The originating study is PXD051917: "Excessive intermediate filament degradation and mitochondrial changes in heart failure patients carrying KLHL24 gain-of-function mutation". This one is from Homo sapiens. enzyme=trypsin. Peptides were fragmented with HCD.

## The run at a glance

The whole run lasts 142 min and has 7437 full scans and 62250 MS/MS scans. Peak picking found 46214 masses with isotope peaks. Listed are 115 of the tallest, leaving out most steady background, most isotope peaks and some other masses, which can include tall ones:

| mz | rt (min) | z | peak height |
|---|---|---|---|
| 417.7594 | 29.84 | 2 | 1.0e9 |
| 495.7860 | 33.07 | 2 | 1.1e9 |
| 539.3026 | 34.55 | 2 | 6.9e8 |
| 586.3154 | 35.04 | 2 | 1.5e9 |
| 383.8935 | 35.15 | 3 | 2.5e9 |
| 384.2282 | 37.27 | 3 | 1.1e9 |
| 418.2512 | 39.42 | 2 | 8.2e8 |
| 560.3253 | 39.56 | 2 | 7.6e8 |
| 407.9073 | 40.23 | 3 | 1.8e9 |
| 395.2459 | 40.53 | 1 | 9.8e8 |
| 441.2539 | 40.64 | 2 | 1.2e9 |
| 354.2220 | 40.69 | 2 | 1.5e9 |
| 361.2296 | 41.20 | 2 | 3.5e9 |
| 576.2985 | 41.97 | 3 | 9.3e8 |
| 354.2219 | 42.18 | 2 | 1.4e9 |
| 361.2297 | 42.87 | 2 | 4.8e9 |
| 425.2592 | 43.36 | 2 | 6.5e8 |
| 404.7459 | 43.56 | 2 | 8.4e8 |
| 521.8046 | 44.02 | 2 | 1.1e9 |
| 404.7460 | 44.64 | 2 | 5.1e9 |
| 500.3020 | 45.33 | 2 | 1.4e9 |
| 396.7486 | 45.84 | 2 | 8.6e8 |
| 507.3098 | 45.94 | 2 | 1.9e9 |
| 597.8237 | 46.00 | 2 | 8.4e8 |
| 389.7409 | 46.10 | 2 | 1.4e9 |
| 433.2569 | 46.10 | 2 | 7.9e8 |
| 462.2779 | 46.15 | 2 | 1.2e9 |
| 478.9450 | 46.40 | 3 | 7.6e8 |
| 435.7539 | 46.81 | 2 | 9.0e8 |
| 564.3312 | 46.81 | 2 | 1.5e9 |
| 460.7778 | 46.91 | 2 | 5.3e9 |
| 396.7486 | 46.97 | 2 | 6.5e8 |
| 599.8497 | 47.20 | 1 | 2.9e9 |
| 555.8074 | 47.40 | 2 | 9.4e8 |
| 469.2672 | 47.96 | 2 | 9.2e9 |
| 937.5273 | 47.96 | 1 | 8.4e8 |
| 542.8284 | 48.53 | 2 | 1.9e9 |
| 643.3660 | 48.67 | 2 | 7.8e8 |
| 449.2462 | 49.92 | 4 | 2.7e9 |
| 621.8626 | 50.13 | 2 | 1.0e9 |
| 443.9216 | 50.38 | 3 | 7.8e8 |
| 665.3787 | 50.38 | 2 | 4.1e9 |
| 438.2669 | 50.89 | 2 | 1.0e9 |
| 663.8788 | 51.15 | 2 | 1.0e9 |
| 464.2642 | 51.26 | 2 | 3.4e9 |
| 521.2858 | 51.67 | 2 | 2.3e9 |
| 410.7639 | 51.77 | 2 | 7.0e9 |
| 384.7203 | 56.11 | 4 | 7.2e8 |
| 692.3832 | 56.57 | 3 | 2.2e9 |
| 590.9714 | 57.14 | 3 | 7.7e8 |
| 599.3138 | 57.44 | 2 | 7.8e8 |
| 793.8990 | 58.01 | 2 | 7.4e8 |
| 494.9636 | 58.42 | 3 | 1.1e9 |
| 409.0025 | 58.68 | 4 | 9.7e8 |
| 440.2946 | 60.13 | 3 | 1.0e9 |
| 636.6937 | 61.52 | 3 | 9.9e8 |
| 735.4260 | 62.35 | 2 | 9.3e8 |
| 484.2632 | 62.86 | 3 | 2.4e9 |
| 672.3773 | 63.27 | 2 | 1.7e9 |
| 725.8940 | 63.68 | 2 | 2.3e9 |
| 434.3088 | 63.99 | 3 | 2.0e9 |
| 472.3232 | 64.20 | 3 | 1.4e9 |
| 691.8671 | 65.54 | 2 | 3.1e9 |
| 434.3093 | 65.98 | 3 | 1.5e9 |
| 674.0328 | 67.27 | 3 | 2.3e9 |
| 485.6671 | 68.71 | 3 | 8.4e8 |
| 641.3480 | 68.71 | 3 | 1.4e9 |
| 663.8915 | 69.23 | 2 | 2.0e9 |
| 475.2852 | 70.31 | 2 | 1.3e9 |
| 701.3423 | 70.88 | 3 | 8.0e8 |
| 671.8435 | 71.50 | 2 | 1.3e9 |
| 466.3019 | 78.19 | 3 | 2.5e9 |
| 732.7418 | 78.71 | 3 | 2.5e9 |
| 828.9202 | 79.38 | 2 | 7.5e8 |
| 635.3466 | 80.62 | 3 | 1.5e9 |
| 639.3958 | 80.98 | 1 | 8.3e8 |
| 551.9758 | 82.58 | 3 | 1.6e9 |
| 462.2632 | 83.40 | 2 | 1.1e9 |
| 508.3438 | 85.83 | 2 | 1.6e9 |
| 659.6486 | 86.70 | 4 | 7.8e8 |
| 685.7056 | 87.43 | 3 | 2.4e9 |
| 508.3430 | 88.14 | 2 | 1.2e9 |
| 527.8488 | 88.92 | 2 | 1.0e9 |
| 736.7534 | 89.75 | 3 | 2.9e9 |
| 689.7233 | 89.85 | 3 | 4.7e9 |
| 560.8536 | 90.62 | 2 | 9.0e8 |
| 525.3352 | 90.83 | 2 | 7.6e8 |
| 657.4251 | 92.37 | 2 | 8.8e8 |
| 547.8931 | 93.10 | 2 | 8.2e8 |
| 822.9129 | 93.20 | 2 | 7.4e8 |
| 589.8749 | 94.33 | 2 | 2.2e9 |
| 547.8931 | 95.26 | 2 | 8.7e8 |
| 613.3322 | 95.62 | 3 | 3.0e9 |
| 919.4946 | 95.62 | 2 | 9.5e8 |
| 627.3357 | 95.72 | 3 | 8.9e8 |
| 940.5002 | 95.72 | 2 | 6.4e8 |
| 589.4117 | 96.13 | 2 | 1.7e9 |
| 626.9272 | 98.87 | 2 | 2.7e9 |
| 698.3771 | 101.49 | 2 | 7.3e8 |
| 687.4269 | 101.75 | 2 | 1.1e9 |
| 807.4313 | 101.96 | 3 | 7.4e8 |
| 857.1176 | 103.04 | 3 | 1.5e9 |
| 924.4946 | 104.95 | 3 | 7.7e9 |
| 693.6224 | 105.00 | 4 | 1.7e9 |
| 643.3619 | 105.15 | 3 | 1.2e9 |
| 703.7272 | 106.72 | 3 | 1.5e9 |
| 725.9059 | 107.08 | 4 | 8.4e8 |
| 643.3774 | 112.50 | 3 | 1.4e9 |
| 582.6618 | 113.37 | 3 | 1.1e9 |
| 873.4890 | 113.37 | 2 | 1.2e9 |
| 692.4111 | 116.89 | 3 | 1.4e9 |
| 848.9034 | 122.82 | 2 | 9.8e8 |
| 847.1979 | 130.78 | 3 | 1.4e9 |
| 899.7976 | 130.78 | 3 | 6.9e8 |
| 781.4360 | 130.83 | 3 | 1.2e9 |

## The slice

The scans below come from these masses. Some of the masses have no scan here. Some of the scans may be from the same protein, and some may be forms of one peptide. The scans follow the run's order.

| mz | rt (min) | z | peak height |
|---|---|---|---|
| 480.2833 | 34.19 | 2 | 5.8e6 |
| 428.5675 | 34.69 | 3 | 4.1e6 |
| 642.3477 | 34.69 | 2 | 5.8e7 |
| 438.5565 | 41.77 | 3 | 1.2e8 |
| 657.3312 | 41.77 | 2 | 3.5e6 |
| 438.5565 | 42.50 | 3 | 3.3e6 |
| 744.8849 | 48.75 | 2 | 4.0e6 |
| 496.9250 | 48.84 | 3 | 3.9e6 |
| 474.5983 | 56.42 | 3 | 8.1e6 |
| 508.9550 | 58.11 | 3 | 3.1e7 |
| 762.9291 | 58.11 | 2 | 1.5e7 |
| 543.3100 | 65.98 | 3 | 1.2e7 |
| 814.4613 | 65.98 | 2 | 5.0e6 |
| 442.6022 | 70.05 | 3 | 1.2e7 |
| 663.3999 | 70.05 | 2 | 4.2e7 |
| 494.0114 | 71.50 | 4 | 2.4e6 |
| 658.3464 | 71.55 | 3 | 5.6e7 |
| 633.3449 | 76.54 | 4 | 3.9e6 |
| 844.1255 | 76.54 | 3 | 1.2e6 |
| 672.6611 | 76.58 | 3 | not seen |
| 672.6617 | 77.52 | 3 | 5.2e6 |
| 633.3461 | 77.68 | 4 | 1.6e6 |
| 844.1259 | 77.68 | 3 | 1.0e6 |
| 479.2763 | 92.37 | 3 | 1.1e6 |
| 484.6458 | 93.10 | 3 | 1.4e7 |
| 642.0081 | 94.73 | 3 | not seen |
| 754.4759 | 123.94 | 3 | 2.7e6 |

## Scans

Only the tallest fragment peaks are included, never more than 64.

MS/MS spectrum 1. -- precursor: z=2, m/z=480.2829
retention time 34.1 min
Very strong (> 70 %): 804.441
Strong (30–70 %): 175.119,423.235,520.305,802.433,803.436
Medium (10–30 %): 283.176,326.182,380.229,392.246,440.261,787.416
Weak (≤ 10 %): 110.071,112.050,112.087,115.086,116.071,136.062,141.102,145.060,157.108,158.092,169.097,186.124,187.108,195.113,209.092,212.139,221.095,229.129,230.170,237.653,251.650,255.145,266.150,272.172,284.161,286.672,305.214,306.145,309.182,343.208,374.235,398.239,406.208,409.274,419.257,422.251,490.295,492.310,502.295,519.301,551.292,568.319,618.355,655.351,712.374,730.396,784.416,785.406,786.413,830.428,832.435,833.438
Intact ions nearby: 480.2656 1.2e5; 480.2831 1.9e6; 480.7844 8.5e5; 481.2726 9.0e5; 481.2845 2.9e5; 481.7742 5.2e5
First choice: unassigned

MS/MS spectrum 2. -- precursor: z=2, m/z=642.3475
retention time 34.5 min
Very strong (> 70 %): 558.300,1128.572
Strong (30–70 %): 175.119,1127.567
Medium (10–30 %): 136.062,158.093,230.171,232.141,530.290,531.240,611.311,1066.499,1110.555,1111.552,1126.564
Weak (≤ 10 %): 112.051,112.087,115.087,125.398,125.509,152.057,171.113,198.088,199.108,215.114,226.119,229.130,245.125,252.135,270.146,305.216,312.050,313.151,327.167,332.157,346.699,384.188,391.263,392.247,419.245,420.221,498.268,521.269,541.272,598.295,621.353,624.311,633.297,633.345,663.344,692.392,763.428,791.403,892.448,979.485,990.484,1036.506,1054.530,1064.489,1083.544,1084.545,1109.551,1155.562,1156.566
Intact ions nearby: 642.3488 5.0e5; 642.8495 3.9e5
First choice: (tmtpro)-STQAATASSR
Assignment confidence: 0.99
From: Glycine amidinotransferase, mitochondrial (GATM, P50440)
Annotation:
ion	m/z
y1+	175.119
y1-NH3+	158.093
b3+	621.353
b4+	692.392
imm R-NH3	112.087
y4+	420.221
b5+	763.428
y5-H2O++	252.135
b1+	392.247
y2-NH3+	245.125
y8+	791.403
y3-NH3+	332.157
y9+	892.448
y5+	521.269
parent-H2O++	633.345
whole tag	305.216
y7+	663.344

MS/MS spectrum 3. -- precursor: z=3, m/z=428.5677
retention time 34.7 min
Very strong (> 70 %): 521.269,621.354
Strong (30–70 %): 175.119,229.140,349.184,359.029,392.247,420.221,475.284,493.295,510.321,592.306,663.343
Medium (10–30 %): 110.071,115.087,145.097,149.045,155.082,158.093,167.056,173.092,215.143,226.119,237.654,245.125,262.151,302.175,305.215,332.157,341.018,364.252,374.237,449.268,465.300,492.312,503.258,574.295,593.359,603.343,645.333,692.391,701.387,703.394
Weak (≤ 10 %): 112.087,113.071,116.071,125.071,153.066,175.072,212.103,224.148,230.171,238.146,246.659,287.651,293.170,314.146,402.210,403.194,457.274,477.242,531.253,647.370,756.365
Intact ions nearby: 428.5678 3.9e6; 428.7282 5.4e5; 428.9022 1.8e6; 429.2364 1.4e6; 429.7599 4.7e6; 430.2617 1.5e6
The same neutral mass as scan 2, at another charge and at about the same time. Recurring here: that scan's b1+, b3+, b4+, y1+, y4+, y5+ and y7+.
First choice: (tmtpro)-STQAATASSR
Assignment confidence: 0.99
From: Glycine amidinotransferase, mitochondrial (GATM, P50440)
Annotation:
ion	m/z
y5+	521.269
b3+	621.354
b1+	392.247
b2-H2O+	475.284
b2+	493.295
y4+	420.221
y1+	175.119
y6+	592.306
y3+	349.184
y7+	663.343
y1-NH3+	158.093
int AT-CO	145.097
whole tag	305.215
b4+	692.391
y6-H2O+	574.295
y2-NH3+	245.125
int AT	173.092
y7-H2O+	645.333
int AT-H2O	155.082
y3-NH3+	332.157
a3+	593.359
a2+	465.300
y2+	262.151
b3-H2O+	603.343
a1+	364.252
y5-H2O+	503.258
imm R-NH3	112.087
y4-NH3+	403.194
y4-H2O+	402.210
y6-H2O++	287.651
int SS	175.072

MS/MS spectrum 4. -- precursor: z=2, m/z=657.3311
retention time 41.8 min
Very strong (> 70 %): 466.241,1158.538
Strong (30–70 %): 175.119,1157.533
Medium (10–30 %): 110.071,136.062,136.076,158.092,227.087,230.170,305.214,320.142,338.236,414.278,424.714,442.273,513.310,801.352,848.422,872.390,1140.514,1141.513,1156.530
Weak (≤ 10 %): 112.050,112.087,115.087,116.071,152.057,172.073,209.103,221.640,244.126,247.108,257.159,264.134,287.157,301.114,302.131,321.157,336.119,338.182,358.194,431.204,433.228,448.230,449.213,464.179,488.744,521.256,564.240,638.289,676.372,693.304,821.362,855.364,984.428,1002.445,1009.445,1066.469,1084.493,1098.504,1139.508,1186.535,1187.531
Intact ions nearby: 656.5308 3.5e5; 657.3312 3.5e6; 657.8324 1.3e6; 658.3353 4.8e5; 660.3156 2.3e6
First choice: (tmtpro)-HAYGDQYR
Assignment confidence: 0.99
From: Isocitrate dehydrogenase [NADP] cytoplasmic (IDH1, O75874)
Annotation:
ion	m/z
y3+	466.241
y1+	175.119
b1+	442.273
y7+	872.390
imm Y	136.076
imm H	110.071
y1-NH3+	158.092
b2+	513.310
y6+	801.352
b5+	848.422
whole tag	305.214
a1+	414.278
b5++	424.714
y2-NH3+	321.157
y3-H2O+	448.230
y2+	338.182
y5+	638.289
y3-NH3+	449.213
b3+	676.372
imm R-NH3	112.087
y4-NH3+	564.240
int YGDQ	464.179
b4-H2O++	358.194
int GDQ	301.114
y7-NH3+	855.364
b6++	488.744
int YGD	336.119

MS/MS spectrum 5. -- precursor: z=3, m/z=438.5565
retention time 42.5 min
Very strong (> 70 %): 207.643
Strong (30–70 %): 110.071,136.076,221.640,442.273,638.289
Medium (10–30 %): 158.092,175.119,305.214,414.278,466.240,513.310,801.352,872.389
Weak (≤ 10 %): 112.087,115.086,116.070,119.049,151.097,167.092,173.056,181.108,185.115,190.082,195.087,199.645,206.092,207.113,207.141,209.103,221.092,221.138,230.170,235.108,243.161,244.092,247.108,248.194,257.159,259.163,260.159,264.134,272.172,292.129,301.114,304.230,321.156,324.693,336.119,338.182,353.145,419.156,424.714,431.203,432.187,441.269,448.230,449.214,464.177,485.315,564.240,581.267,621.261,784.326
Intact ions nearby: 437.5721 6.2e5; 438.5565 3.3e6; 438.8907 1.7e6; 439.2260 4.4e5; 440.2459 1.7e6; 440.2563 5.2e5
The same neutral mass as scan 4, in a different charge state. Shared peaks include scan 4's b2+, b5++, y1+, y2+, y3+, y5+, y6+ and y7+.
First choice: (tmtpro)-HAYGDQYR
Assignment confidence: 0.99
From: Isocitrate dehydrogenase [NADP] cytoplasmic (IDH1, O75874)
Annotation:
ion	m/z
imm Y	136.076
b1++	221.640
b1+	442.273
imm H	110.071
y5+	638.289
y3+	466.240
y1+	175.119
whole tag	305.214
y6+	801.352
a1+	414.278
y7+	872.389
y1-NH3+	158.092
b2+	513.310
int AY-CO	207.113
y2-NH3+	321.156
y4+	581.267
b2++	257.159
y3-NH3+	449.214
int GDQ	301.114
y2+	338.182
imm R-NH3	112.087
int DQ	244.092
a2+	485.315
int YGD	336.119
int YGDQ	464.177
y3-H2O+	448.230
int GD	173.056
y5-NH3+	621.261
b5++	424.714
int QY-CO	264.134
int QY	292.129
int AY	235.108
y6-NH3+	784.326
int YG	221.092
y4-NH3+	564.240

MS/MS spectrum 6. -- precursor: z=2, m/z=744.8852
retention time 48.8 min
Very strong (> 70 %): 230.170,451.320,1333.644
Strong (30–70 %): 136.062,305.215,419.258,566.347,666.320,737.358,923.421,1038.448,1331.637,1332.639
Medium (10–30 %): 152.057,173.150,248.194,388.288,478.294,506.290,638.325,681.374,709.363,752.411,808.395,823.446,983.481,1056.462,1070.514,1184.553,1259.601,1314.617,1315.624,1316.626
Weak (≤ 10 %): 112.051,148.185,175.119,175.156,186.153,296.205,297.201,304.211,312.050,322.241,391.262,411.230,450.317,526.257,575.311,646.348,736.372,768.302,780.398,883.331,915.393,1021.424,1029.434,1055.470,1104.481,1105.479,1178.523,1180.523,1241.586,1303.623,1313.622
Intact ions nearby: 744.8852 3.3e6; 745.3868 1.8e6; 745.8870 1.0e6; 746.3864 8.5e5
First choice: (tmtpro)-NSC(cam)AADDK(tmtpro)
Assignment confidence: 0.99
From: Glycine amidinotransferase, mitochondrial (GATM, P50440)
Annotation:
ion	m/z
y1+	451.320
y2+	566.347
b1+	419.258
b7+	1038.448
whole tag	305.215
b6+	923.421
b4+	737.358
b3+	666.320
y4+	752.411
y3+	681.374
b5+	808.395
b2+	506.290
a3+	638.325
a4+	709.363
y5+	823.446
y7+	1070.514
y6+	983.481
a2+	478.294
a1+	391.262
parent-NH3++	736.372
a5+	780.398
b7-NH3+	1021.424

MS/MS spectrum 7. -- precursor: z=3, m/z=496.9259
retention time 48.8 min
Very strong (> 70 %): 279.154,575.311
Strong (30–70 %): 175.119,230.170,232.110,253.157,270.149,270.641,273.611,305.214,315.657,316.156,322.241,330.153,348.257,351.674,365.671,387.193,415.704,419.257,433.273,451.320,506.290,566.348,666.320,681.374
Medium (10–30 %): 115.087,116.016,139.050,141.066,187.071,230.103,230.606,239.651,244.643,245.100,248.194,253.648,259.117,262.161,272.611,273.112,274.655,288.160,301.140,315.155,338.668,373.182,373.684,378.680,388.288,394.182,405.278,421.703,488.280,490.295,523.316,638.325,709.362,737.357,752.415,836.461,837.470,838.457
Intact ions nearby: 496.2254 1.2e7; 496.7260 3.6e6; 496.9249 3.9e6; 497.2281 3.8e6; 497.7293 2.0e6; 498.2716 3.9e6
The same neutral mass as scan 6, in a different charge state and at about the same time. Recurring here: scan 6's b1+, b2+, b3+, b4+, y1+, y2+, y3+ and y4+.
First choice: (tmtpro)-NSC(cam)AADDK(tmtpro)
Assignment confidence: 0.99
From: Glycine amidinotransferase, mitochondrial (GATM, P50440)
Annotation:
ion	m/z
y1+	451.320
b1+	419.257
whole tag	305.214
y2+	566.348
b3+	666.320
b2+	506.290
y3+	681.374
a3+	638.325
b4+	737.357
b2-H2O+	488.280
a4+	709.362
y4+	752.415

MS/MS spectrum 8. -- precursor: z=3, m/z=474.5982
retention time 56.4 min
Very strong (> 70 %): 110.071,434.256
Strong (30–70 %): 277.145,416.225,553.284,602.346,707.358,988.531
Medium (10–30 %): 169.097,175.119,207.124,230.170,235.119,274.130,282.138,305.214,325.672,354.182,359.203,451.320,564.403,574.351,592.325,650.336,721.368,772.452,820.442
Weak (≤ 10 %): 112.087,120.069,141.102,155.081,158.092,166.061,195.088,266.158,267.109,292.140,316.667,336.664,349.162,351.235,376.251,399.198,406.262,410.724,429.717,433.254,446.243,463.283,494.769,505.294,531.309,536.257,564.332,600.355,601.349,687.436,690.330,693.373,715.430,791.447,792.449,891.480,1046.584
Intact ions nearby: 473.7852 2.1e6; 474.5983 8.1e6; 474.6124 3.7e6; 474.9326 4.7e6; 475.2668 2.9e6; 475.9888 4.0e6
First choice: (tmtpro)-EPALGPHGPSR
Assignment confidence: 0.99
From: Isoform 2 of Ribonucleoprotein PTB-binding 1 (RAVER1, Q8IY67-2)
Annotation:
ion	m/z
b1+	434.256
imm H	110.071
b3+	602.346
y4+	416.225
y7+	707.358
y10+	988.531
y5++	277.145
y5+	553.284
y6+	650.336
b5+	772.452
y1+	175.119
a3+	574.351
y8+	820.442
whole tag	305.214
int PH	235.119
y7++	354.182
y6++	325.672
y3+	359.203
int PA	169.097
int PH-CO	207.124
y4-NH3+	399.198
b2+	531.309
y10++	494.769
int PA-CO	141.102
b4+	715.430
int GPH	292.140
y9+	891.480
a1+	406.262
imm R-NH3	112.087
int HG	195.088
y5-NH3+	536.257
int GP	155.081
y1-NH3+	158.092
a4+	687.436
y8++	410.724
int GPHG	349.162
y6-H2O++	316.667
y9++	446.243
y7-NH3+	690.330

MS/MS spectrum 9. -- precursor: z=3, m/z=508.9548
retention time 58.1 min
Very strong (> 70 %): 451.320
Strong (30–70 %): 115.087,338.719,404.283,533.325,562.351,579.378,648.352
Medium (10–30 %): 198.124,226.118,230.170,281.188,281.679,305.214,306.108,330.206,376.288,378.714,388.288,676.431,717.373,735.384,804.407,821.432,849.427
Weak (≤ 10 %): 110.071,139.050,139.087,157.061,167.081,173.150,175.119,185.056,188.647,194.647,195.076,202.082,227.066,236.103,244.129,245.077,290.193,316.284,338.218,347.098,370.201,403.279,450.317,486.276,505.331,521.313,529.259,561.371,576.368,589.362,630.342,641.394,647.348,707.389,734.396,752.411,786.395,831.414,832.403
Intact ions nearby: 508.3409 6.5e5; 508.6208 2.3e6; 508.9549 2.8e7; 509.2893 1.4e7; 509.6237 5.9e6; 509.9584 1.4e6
First choice: (tmtpro)-VEDSNPQK(tmtpro)
Assignment confidence: 0.99
From: Thymocyte nuclear protein 1 (THYN1, Q9P016)
Annotation:
ion	m/z
y1+	451.320
b1+	404.283
b3+	648.352
y3++	338.719
y2+	579.378
y2-NH3+	562.351
b2+	533.325
y3+	676.431
whole tag	305.214
y3-NH3++	330.206
b5+	849.427
b4+	735.384
int PQ	226.118
a1+	376.288
b4-H2O+	717.373
int PQ-CO	198.124
y2-NH3++	281.679
a5+	821.432
a4+	707.389
y2-H2O+	561.371
int ED-H2O	227.066
b5-NH3+	832.403
y2++	290.193
a2+	505.331
int SN	202.082
b5-H2O+	831.414
int ED	245.077
b3-H2O+	630.342

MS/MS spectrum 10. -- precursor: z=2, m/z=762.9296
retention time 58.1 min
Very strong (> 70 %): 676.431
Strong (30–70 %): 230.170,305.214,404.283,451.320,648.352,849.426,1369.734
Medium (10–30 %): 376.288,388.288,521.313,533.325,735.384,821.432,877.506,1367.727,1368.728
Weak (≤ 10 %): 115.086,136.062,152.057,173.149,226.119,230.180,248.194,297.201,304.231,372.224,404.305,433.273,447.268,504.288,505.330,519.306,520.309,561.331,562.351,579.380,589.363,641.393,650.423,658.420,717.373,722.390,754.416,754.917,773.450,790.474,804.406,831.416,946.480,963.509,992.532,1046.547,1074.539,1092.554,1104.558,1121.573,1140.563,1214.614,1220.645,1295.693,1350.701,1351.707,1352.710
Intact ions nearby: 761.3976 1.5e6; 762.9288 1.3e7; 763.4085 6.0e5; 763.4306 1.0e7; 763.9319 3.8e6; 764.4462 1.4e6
The same neutral mass as scan 9, in a different charge state and at about the same time. Recurring here: scan 9's b1+, b2+, b3+, b4+, b5+, y1+, y2+ and y3+.
First choice: (tmtpro)-VEDSNPQK(tmtpro)
Assignment confidence: 0.99
From: Thymocyte nuclear protein 1 (THYN1, Q9P016)
Annotation:
ion	m/z
y3+	676.431
b5+	849.426
y1+	451.320
b3+	648.352
b1+	404.283
whole tag	305.214
a1+	376.288
b4+	735.384
b2+	533.325
a5+	821.432
y5+	877.506
y4+	790.474
int PQ	226.119
b5-H2O+	831.416
y2+	579.380
y7+	1121.573
b7+	1074.539
y6+	992.532
a7+	1046.547
b6+	946.480
y3-H2O+	658.420
y2-NH3+	562.351
b4-H2O+	717.373
y4-NH3+	773.450
y7-NH3+	1104.558
parent-NH3++ 13C	754.917
a2+	505.330
parent-NH3++	754.416

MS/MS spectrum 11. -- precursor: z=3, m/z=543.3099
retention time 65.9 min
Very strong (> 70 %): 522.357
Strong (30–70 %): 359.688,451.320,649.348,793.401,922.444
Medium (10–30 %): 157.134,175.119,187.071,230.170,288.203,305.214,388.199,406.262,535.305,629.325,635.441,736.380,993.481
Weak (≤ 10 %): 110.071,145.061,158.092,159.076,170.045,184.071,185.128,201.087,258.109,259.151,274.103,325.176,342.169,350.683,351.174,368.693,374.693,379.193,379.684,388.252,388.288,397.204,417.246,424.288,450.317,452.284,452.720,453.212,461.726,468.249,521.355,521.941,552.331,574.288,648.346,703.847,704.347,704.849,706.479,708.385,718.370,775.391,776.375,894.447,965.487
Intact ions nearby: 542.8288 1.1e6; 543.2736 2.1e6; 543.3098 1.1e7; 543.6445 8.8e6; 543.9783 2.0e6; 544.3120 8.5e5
First choice: (tmtpro)-TENSGEALAK(tmtpro)
Assignment confidence: 0.99
From: Thymocyte nuclear protein 1 (THYN1, Q9P016)
Annotation:
ion	m/z
y2+	522.357
y1+	451.320
b6+	922.444
b5+	793.401
b3+	649.348
b2+	535.305
b7+	993.481
b4+	736.380
int GE	187.071
y3+	635.441
b1+	406.262
int AL-CO	157.134
whole tag	305.214
y4+	706.479
a6+	894.447
int AL	185.128
int SGE	274.103
a4+	708.385
int EA	201.087
b5-NH3+	776.375
int SG	145.061
b5-H2O+	775.391
b4-H2O+	718.370
a7+	965.487
int GEA	258.109
int GE-CO	159.076

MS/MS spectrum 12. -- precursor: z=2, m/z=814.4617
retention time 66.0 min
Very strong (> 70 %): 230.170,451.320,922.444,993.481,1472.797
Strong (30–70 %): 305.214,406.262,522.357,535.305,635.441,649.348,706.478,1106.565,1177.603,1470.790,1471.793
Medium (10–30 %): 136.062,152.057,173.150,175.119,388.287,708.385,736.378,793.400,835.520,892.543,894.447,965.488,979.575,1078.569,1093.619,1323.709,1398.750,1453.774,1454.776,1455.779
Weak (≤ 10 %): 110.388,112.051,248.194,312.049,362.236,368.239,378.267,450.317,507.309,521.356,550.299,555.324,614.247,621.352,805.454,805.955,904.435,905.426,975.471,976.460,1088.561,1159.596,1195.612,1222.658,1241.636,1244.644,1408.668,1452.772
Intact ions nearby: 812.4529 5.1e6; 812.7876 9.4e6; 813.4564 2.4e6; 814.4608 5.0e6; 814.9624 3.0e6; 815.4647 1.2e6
The same neutral mass as scan 11, at another charge and at about the same time. Recurring here: that scan's b4+, b5+, b6+, b7+, y1+, y2+, y3+ and y4+.
First choice: (tmtpro)-TENSGEALAK(tmtpro)
Assignment confidence: 0.99
From: Thymocyte nuclear protein 1 (THYN1, Q9P016)
Annotation:
ion	m/z
b7+	993.481
b6+	922.444
y1+	451.320
y2+	522.357
b8+	1106.565
whole tag	305.214
y4+	706.478
y3+	635.441
b1+	406.262
b3+	649.348
b9+	1177.603
b2+	535.305
b4+	736.378
y7+	979.575
b5+	793.400
y6+	892.543
a6+	894.447
y8+	1093.619
a7+	965.488
a8+	1078.569
y5+	835.520
a4+	708.385
a2+	507.309
y9+	1222.658
b7-H2O+	975.471
parent-NH3++	805.955
a1+	378.267
b7-NH3+	976.460
a3+	621.352
parent-H2O++	805.454
b8-H2O+	1088.561
b9-H2O+	1159.596
b6-H2O+	904.435
b6-NH3+	905.426

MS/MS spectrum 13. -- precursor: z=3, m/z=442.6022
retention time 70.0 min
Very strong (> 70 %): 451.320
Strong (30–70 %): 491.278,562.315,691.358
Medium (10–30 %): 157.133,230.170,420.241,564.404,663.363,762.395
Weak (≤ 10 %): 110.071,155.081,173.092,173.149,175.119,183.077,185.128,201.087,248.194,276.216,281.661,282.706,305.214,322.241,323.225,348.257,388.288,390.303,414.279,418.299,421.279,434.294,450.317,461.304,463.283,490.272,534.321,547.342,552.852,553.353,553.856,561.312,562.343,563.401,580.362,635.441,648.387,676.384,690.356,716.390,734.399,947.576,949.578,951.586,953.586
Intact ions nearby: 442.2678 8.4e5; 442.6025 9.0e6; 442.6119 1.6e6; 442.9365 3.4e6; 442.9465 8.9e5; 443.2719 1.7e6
First choice: (tmtpro)-DAAEAIK(tmtpro)
Assignment confidence: 0.99
From: Isocitrate dehydrogenase [NADP] cytoplasmic (IDH1, O75874)
Annotation:
ion	m/z
y1+	451.320
b4+	691.358
b3+	562.315
b2+	491.278
b1+	420.241
b5+	762.395
y2+	564.404
a4+	663.363
int AI-CO	157.133
whole tag	305.214
a3+	534.321
y3+	635.441
a2+	463.283
int AE	201.087
a5+	734.399
int AE-CO	173.092
int AI	185.128
y2++	282.706
int AE-H2O	183.077
y1-NH3+	434.294

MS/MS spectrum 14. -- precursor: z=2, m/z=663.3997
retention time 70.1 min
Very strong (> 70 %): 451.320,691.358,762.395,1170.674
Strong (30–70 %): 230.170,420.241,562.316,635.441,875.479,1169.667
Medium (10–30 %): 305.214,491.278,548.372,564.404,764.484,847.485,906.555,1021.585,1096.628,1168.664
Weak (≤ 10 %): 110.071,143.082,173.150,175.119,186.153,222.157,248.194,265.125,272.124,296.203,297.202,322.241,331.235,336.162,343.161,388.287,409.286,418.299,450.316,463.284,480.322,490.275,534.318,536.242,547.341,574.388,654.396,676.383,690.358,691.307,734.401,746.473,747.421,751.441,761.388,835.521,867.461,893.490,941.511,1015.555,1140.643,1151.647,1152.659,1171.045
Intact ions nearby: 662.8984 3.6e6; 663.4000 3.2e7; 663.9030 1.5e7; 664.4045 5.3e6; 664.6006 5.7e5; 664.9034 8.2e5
Same neutral mass as scan 13, in a different charge state and at about the same time. The peaks in common include that scan's b1+, b2+, b3+, b4+, b5+, y1+, y2+ and y3+.
First choice: (tmtpro)-DAAEAIK(tmtpro)
Assignment confidence: 0.99
From: Isocitrate dehydrogenase [NADP] cytoplasmic (IDH1, O75874)
Annotation:
ion	m/z
b5+	762.395
y1+	451.320
b4+	691.358
b1+	420.241
b6+	875.479
b3+	562.316
y3+	635.441
b2+	491.278
y2+	564.404
whole tag	305.214
y4+	764.484
y6+	906.555
a6+	847.485
y5+	835.521
a3+	534.318
a5+	734.401
a2+	463.284
int AAEA	343.161
int AAE	272.124
y4-H2O+	746.473
int AA	143.082
parent-H2O++	654.396

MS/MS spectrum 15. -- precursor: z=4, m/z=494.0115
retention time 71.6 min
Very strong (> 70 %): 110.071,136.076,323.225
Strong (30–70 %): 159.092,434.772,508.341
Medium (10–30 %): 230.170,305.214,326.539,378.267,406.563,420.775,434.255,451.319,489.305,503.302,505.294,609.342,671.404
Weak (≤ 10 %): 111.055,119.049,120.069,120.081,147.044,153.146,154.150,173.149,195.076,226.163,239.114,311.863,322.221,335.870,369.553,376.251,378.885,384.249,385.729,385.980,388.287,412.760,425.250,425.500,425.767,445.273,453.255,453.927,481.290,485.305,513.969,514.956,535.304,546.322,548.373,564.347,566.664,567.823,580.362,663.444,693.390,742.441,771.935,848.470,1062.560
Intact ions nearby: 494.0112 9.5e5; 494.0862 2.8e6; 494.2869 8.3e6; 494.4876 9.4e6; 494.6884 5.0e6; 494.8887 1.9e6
First choice: (tmtpro)-EAYPDHTQFEK(tmtpro)
Assignment confidence: 0.90
From: Thymocyte nuclear protein 1 (THYN1, Q9P016)
Annotation:
ion	m/z
imm Y	136.076
imm H	110.071
y1+	451.319
whole tag	305.214
b2+	505.294
b1+	434.255
imm F	120.081
y1++	226.163
y2+	580.362

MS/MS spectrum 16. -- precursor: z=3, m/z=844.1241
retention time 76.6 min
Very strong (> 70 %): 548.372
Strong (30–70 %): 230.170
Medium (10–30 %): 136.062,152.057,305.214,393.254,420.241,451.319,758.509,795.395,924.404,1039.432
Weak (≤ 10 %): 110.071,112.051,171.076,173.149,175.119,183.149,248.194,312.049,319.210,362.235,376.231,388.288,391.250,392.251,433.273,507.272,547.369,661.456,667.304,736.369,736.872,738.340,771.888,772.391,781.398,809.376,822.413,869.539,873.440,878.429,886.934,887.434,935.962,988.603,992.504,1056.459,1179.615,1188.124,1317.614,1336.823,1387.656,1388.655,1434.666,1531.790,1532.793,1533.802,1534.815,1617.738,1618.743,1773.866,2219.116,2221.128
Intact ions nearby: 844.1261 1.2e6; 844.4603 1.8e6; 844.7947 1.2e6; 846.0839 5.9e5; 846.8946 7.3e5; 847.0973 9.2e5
First choice: (tmtpro)-N(deam)SC(cam)AADDK(tmtpro)ATEPLPK(tmtpro)
Assignment confidence: 0.99
From: Glycine amidinotransferase, mitochondrial (GATM, P50440)
Annotation:
ion	m/z
y2+	548.372
y4+	758.509
whole tag	305.214
b1+	420.241
b7+	1039.432
y1+	451.319
b6+	924.404
b11++ 13C	887.434
b5+	809.376
b4+	738.340
b11++	886.934
b3+	667.304
a1+	392.251
b10++	822.413
b9++ 13C	772.391
y5-H2O+	869.539
y3+	661.456
b9++	771.888
b8++ 13C	736.872
b8++	736.369
b2+	507.272
b11-NH3++	878.429
y6+	988.603

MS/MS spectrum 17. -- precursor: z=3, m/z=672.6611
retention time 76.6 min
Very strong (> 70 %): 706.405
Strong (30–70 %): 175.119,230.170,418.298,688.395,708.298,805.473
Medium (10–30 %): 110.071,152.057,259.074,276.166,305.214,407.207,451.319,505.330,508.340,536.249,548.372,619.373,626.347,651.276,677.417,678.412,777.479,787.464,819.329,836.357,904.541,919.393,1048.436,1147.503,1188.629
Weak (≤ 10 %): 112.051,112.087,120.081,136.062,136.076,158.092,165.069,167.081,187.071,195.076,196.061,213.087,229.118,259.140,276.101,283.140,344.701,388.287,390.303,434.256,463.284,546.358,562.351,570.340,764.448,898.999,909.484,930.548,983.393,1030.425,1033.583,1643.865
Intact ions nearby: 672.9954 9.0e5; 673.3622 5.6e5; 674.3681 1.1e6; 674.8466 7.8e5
First choice: (tmtpro)-ISGGSVVEM(ox)QGDEMTR
Assignment confidence: 0.99
From: Isocitrate dehydrogenase [NADP] cytoplasmic (IDH1, O75874)
Annotation:
ion	m/z
b5+	706.405
b6+	805.473
b5-H2O+	688.395
y1+	175.119
y6+	708.298
b1+	418.298
b4+	619.373
y9-CH4SO+	1048.436
whole tag	305.214
y4+	536.249
y8-CH4SO+	919.393
y7+	836.357
a5+	678.412
a6+	777.479
y7-NH3+	819.329
y3+	407.207
b6-H2O+	787.464
y10-CH4SO+	1147.503
b7+	904.541
b2+	505.330
y2+	276.166
y5+	651.276
y1-NH3+	158.092
b3+	562.351
a1+	390.303
y2-NH3+	259.140
int VE	229.118
b8+	1033.583
imm R-NH3	112.087
int M(ox)Q	276.101
y8+	983.393

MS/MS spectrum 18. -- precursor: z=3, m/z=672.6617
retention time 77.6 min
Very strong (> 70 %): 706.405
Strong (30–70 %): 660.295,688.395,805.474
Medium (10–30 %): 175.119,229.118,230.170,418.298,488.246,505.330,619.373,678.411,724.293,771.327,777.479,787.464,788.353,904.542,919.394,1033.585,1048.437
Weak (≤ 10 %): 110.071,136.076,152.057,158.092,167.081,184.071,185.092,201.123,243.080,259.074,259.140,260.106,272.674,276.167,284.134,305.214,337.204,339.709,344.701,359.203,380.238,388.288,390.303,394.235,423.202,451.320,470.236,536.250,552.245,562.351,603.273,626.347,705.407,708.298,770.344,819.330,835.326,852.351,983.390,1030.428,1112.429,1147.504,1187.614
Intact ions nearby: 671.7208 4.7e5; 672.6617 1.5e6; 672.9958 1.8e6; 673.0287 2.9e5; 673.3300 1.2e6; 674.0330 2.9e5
The same precursor as scan 17. A modification may sit on another residue here, which would move the fragments between the two sites. Recurring here: that scan's b4+, b5+, b6+, b7+, b8+, y1+, y2+ and y8+.
First choice: (tmtpro)-ISGGSVVEMQGDEM(ox)TR
Assignment confidence: 0.98
From: Isocitrate dehydrogenase [NADP] cytoplasmic (IDH1, O75874)
Annotation:
ion	m/z
b5+	706.405
b6+	805.474
b5-H2O+	688.395
y6-CH4SO+	660.295
y8-CH4SO+	919.394
b1+	418.298
y9-CH4SO+	1048.437
y6+	724.293
b4+	619.373
y7-CH4SO+	788.353
y1+	175.119
y4-CH4SO+	488.246
a6+	777.479
b6-H2O+	787.464
a5+	678.411
int VE	229.118
b8+	1033.585
b7+	904.542
b2+	505.330
y10-CH4SO+	1147.504
y7+	852.351
whole tag	305.214
y4+	552.245
a1+	390.303
y8+	983.390
y2-NH3+	259.140
y2+	276.167
y5-CH4SO+	603.273
b3+	562.351
y3-CH4SO+	359.203
int VE-CO	201.123
y7-NH3+	835.326
y9+	1112.429
int MQ	260.106
y1-NH3+	158.092
y3+	423.202

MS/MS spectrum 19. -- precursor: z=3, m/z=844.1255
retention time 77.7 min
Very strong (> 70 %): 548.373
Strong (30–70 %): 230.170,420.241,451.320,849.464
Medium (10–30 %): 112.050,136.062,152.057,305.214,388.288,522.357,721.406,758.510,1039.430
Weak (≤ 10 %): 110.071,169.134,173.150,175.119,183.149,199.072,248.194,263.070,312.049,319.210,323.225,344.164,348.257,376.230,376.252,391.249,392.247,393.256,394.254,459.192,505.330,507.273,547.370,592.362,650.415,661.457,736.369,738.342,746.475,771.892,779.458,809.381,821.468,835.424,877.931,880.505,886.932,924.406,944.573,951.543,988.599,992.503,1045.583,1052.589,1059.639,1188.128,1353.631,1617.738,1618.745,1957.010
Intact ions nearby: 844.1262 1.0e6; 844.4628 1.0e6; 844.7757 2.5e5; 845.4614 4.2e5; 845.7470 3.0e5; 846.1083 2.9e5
Same precursor as scan 16. The peaks in common include scan 16's b8++, b9++, b11++, y1+, y2+, y3+, y4+ and y6+.
First choice: (tmtpro)-N(deam)SC(cam)AADDK(tmtpro)ATEPLPK(tmtpro)
Assignment confidence: 0.99
From: Glycine amidinotransferase, mitochondrial (GATM, P50440)
Annotation:
ion	m/z
y2+	548.373
b1+	420.241
y1+	451.320
y4+	758.510
whole tag	305.214
b7+	1039.430
b6+	924.406
b11++	886.932
a1+	392.247
b8++	736.369
y8++	746.475
y3+	661.457
b4+	738.342
y7+	1059.639
b2+	507.273
b11-H2O++	877.931
b5+	809.381
b9++	771.892
y6+	988.599

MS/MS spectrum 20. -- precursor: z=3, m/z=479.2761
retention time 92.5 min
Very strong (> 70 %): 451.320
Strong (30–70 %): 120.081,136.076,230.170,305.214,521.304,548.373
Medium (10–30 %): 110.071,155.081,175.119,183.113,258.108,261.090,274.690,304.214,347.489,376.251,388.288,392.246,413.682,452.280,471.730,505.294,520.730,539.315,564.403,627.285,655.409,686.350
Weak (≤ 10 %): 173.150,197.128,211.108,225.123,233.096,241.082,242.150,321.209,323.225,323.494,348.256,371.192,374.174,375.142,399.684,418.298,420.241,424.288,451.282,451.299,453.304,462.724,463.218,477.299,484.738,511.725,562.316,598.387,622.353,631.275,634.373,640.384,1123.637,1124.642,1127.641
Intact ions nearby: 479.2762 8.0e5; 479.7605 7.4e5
First choice: none found

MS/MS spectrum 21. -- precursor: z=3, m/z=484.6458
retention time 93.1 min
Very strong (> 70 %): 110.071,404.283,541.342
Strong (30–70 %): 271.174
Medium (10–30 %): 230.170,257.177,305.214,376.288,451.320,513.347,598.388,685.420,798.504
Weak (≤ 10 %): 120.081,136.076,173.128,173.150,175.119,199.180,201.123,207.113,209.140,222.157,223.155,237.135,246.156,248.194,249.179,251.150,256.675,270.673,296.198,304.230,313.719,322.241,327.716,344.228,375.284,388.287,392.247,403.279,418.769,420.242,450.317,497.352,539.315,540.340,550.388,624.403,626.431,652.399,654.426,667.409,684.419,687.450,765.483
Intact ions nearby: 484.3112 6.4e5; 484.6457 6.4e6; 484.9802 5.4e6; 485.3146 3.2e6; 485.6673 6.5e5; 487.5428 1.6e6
First choice: (tmtpro)-VHIISFK(tmtpro)
Assignment confidence: 0.99
From: Glycine amidinotransferase, mitochondrial (GATM, P50440)
Annotation:
ion	m/z
imm H	110.071
b1+	404.283
b2+	541.342
b2++	271.174
y1+	451.320
y3+	685.420
a2+	513.347
a1+	376.288
whole tag	305.214
y2+	598.388
y4+	798.504
imm F	120.081
b3++	327.716
b3+	654.426
int HI-CO	223.155
a3+	626.431
int HI	251.150
int IS	201.123
int IS-CO	173.128
b5-H2O++	418.769
y3-H2O+	667.409

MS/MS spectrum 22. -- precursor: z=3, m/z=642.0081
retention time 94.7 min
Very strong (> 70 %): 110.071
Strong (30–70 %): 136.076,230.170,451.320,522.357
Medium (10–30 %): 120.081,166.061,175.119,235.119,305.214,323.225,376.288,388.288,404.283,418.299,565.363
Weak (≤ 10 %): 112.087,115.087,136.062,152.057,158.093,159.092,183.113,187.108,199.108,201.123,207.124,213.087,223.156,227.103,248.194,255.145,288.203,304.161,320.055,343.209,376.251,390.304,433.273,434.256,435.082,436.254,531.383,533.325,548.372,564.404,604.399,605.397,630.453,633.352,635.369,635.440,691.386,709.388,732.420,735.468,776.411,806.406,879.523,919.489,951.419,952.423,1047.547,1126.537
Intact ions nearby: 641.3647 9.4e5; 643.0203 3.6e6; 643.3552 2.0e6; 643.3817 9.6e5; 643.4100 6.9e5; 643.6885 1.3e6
First choice: (tmtpro)-QTTPESDFNLQALR
Assignment confidence: 0.90
From: HAUS augmin-like complex subunit 6 (HAUS6, Q7Z4H7)
Annotation:
ion	m/z
whole tag	305.214
y1+	175.119
imm F	120.081
b1+	433.273
y1-NH3+	158.093
b4+	732.420
imm R-NH3	112.087
b3+	635.369
y2+	288.203

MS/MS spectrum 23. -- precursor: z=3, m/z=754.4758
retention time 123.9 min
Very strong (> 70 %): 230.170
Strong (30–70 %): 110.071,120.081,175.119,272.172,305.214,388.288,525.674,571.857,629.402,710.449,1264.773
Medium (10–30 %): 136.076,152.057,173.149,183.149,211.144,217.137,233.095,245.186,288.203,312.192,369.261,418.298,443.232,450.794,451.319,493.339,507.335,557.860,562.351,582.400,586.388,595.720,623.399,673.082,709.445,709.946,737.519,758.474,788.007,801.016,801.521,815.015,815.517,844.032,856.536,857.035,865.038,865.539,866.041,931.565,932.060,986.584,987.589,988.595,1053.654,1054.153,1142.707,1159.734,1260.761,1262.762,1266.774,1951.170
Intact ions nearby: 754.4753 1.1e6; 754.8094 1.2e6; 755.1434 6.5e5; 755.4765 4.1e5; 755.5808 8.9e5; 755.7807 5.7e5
First choice: (tmtpro)-K(tmtpro)YLEK(tmtpro)PITMLL
Assignment confidence: 0.90
From: Dihydrolipoyllysine-residue acetyltransferase component of pyruvate dehydrogenase complex, mitochondrial (DLAT, P10515)
Annotation:
ion	m/z
whole tag	305.214
b4++	571.857
imm Y	136.076
b4+	1142.707
b1++	369.261
y2+	245.186
b5++	788.007
b2++	450.794
b1+	737.519
b3++	507.335

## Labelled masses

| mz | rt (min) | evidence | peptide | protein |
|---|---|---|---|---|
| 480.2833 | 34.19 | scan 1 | no label | - |
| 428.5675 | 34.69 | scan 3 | (tmtpro)-STQAATASSR | GATM |
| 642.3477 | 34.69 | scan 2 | (tmtpro)-STQAATASSR | GATM |
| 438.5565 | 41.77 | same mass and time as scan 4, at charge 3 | (tmtpro)-HAYGDQYR | IDH1 |
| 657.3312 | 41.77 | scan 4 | (tmtpro)-HAYGDQYR | IDH1 |
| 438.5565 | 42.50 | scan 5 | (tmtpro)-HAYGDQYR | IDH1 |
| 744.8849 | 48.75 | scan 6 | (tmtpro)-NSC(cam)AADDK(tmtpro) | GATM |
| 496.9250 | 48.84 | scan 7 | (tmtpro)-NSC(cam)AADDK(tmtpro) | GATM |
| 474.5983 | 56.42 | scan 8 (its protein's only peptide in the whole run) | (tmtpro)-EPALGPHGPSR | RAVER1 (rests on one peptide) |
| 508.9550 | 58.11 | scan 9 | (tmtpro)-VEDSNPQK(tmtpro) | THYN1 |
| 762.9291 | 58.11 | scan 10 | (tmtpro)-VEDSNPQK(tmtpro) | THYN1 |
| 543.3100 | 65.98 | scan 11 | (tmtpro)-TENSGEALAK(tmtpro) | THYN1 |
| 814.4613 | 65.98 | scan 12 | (tmtpro)-TENSGEALAK(tmtpro) | THYN1 |
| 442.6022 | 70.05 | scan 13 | (tmtpro)-DAAEAIK(tmtpro) | IDH1 |
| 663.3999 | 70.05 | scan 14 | (tmtpro)-DAAEAIK(tmtpro) | IDH1 |
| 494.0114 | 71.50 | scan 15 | (tmtpro)-EAYPDHTQFEK(tmtpro) | THYN1 |
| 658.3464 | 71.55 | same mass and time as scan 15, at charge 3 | (tmtpro)-EAYPDHTQFEK(tmtpro) | THYN1 |
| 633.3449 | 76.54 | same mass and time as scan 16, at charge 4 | (tmtpro)-N(deam)SC(cam)AADDK(tmtpro)ATEPLPK(tmtpro) | GATM |
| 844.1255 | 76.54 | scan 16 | (tmtpro)-N(deam)SC(cam)AADDK(tmtpro)ATEPLPK(tmtpro) | GATM |
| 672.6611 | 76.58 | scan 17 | (tmtpro)-ISGGSVVEM(ox)QGDEMTR | IDH1 |
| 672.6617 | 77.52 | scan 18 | (tmtpro)-ISGGSVVEMQGDEM(ox)TR | IDH1 |
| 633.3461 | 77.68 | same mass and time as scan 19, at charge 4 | (tmtpro)-N(deam)SC(cam)AADDK(tmtpro)ATEPLPK(tmtpro) | GATM |
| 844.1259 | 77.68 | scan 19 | (tmtpro)-N(deam)SC(cam)AADDK(tmtpro)ATEPLPK(tmtpro) | GATM |
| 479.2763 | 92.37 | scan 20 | no label | - |
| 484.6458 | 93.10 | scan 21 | (tmtpro)-VHIISFK(tmtpro) | GATM |
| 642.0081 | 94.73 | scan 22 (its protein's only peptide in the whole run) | (tmtpro)-QTTPESDFNLQALR | HAUS6 (rests on one peptide) |
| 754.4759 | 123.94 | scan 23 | (tmtpro)-K(tmtpro)YLEK(tmtpro)PITMLL | DLAT |

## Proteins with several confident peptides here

- Scans 2, 3, 6, 7, 16, 19 and 21: 4 peptides of Glycine amidinotransferase, mitochondrial (GATM, P50440). These scans cover residues 38-62 and 291-297 of its 423 residues.
- Scans 4, 5, 13, 14, 17 and 18: 3 peptides of Isocitrate dehydrogenase [NADP] cytoplasmic (IDH1, O75874). These scans cover residues 5-20, 59-65 and 133-140 of its 414 residues.
- Scans 9, 10, 11, 12 and 15: 3 peptides of Thymocyte nuclear protein 1 (THYN1, Q9P016). These scans cover residues 25-42 and 132-142 of its 225 residues.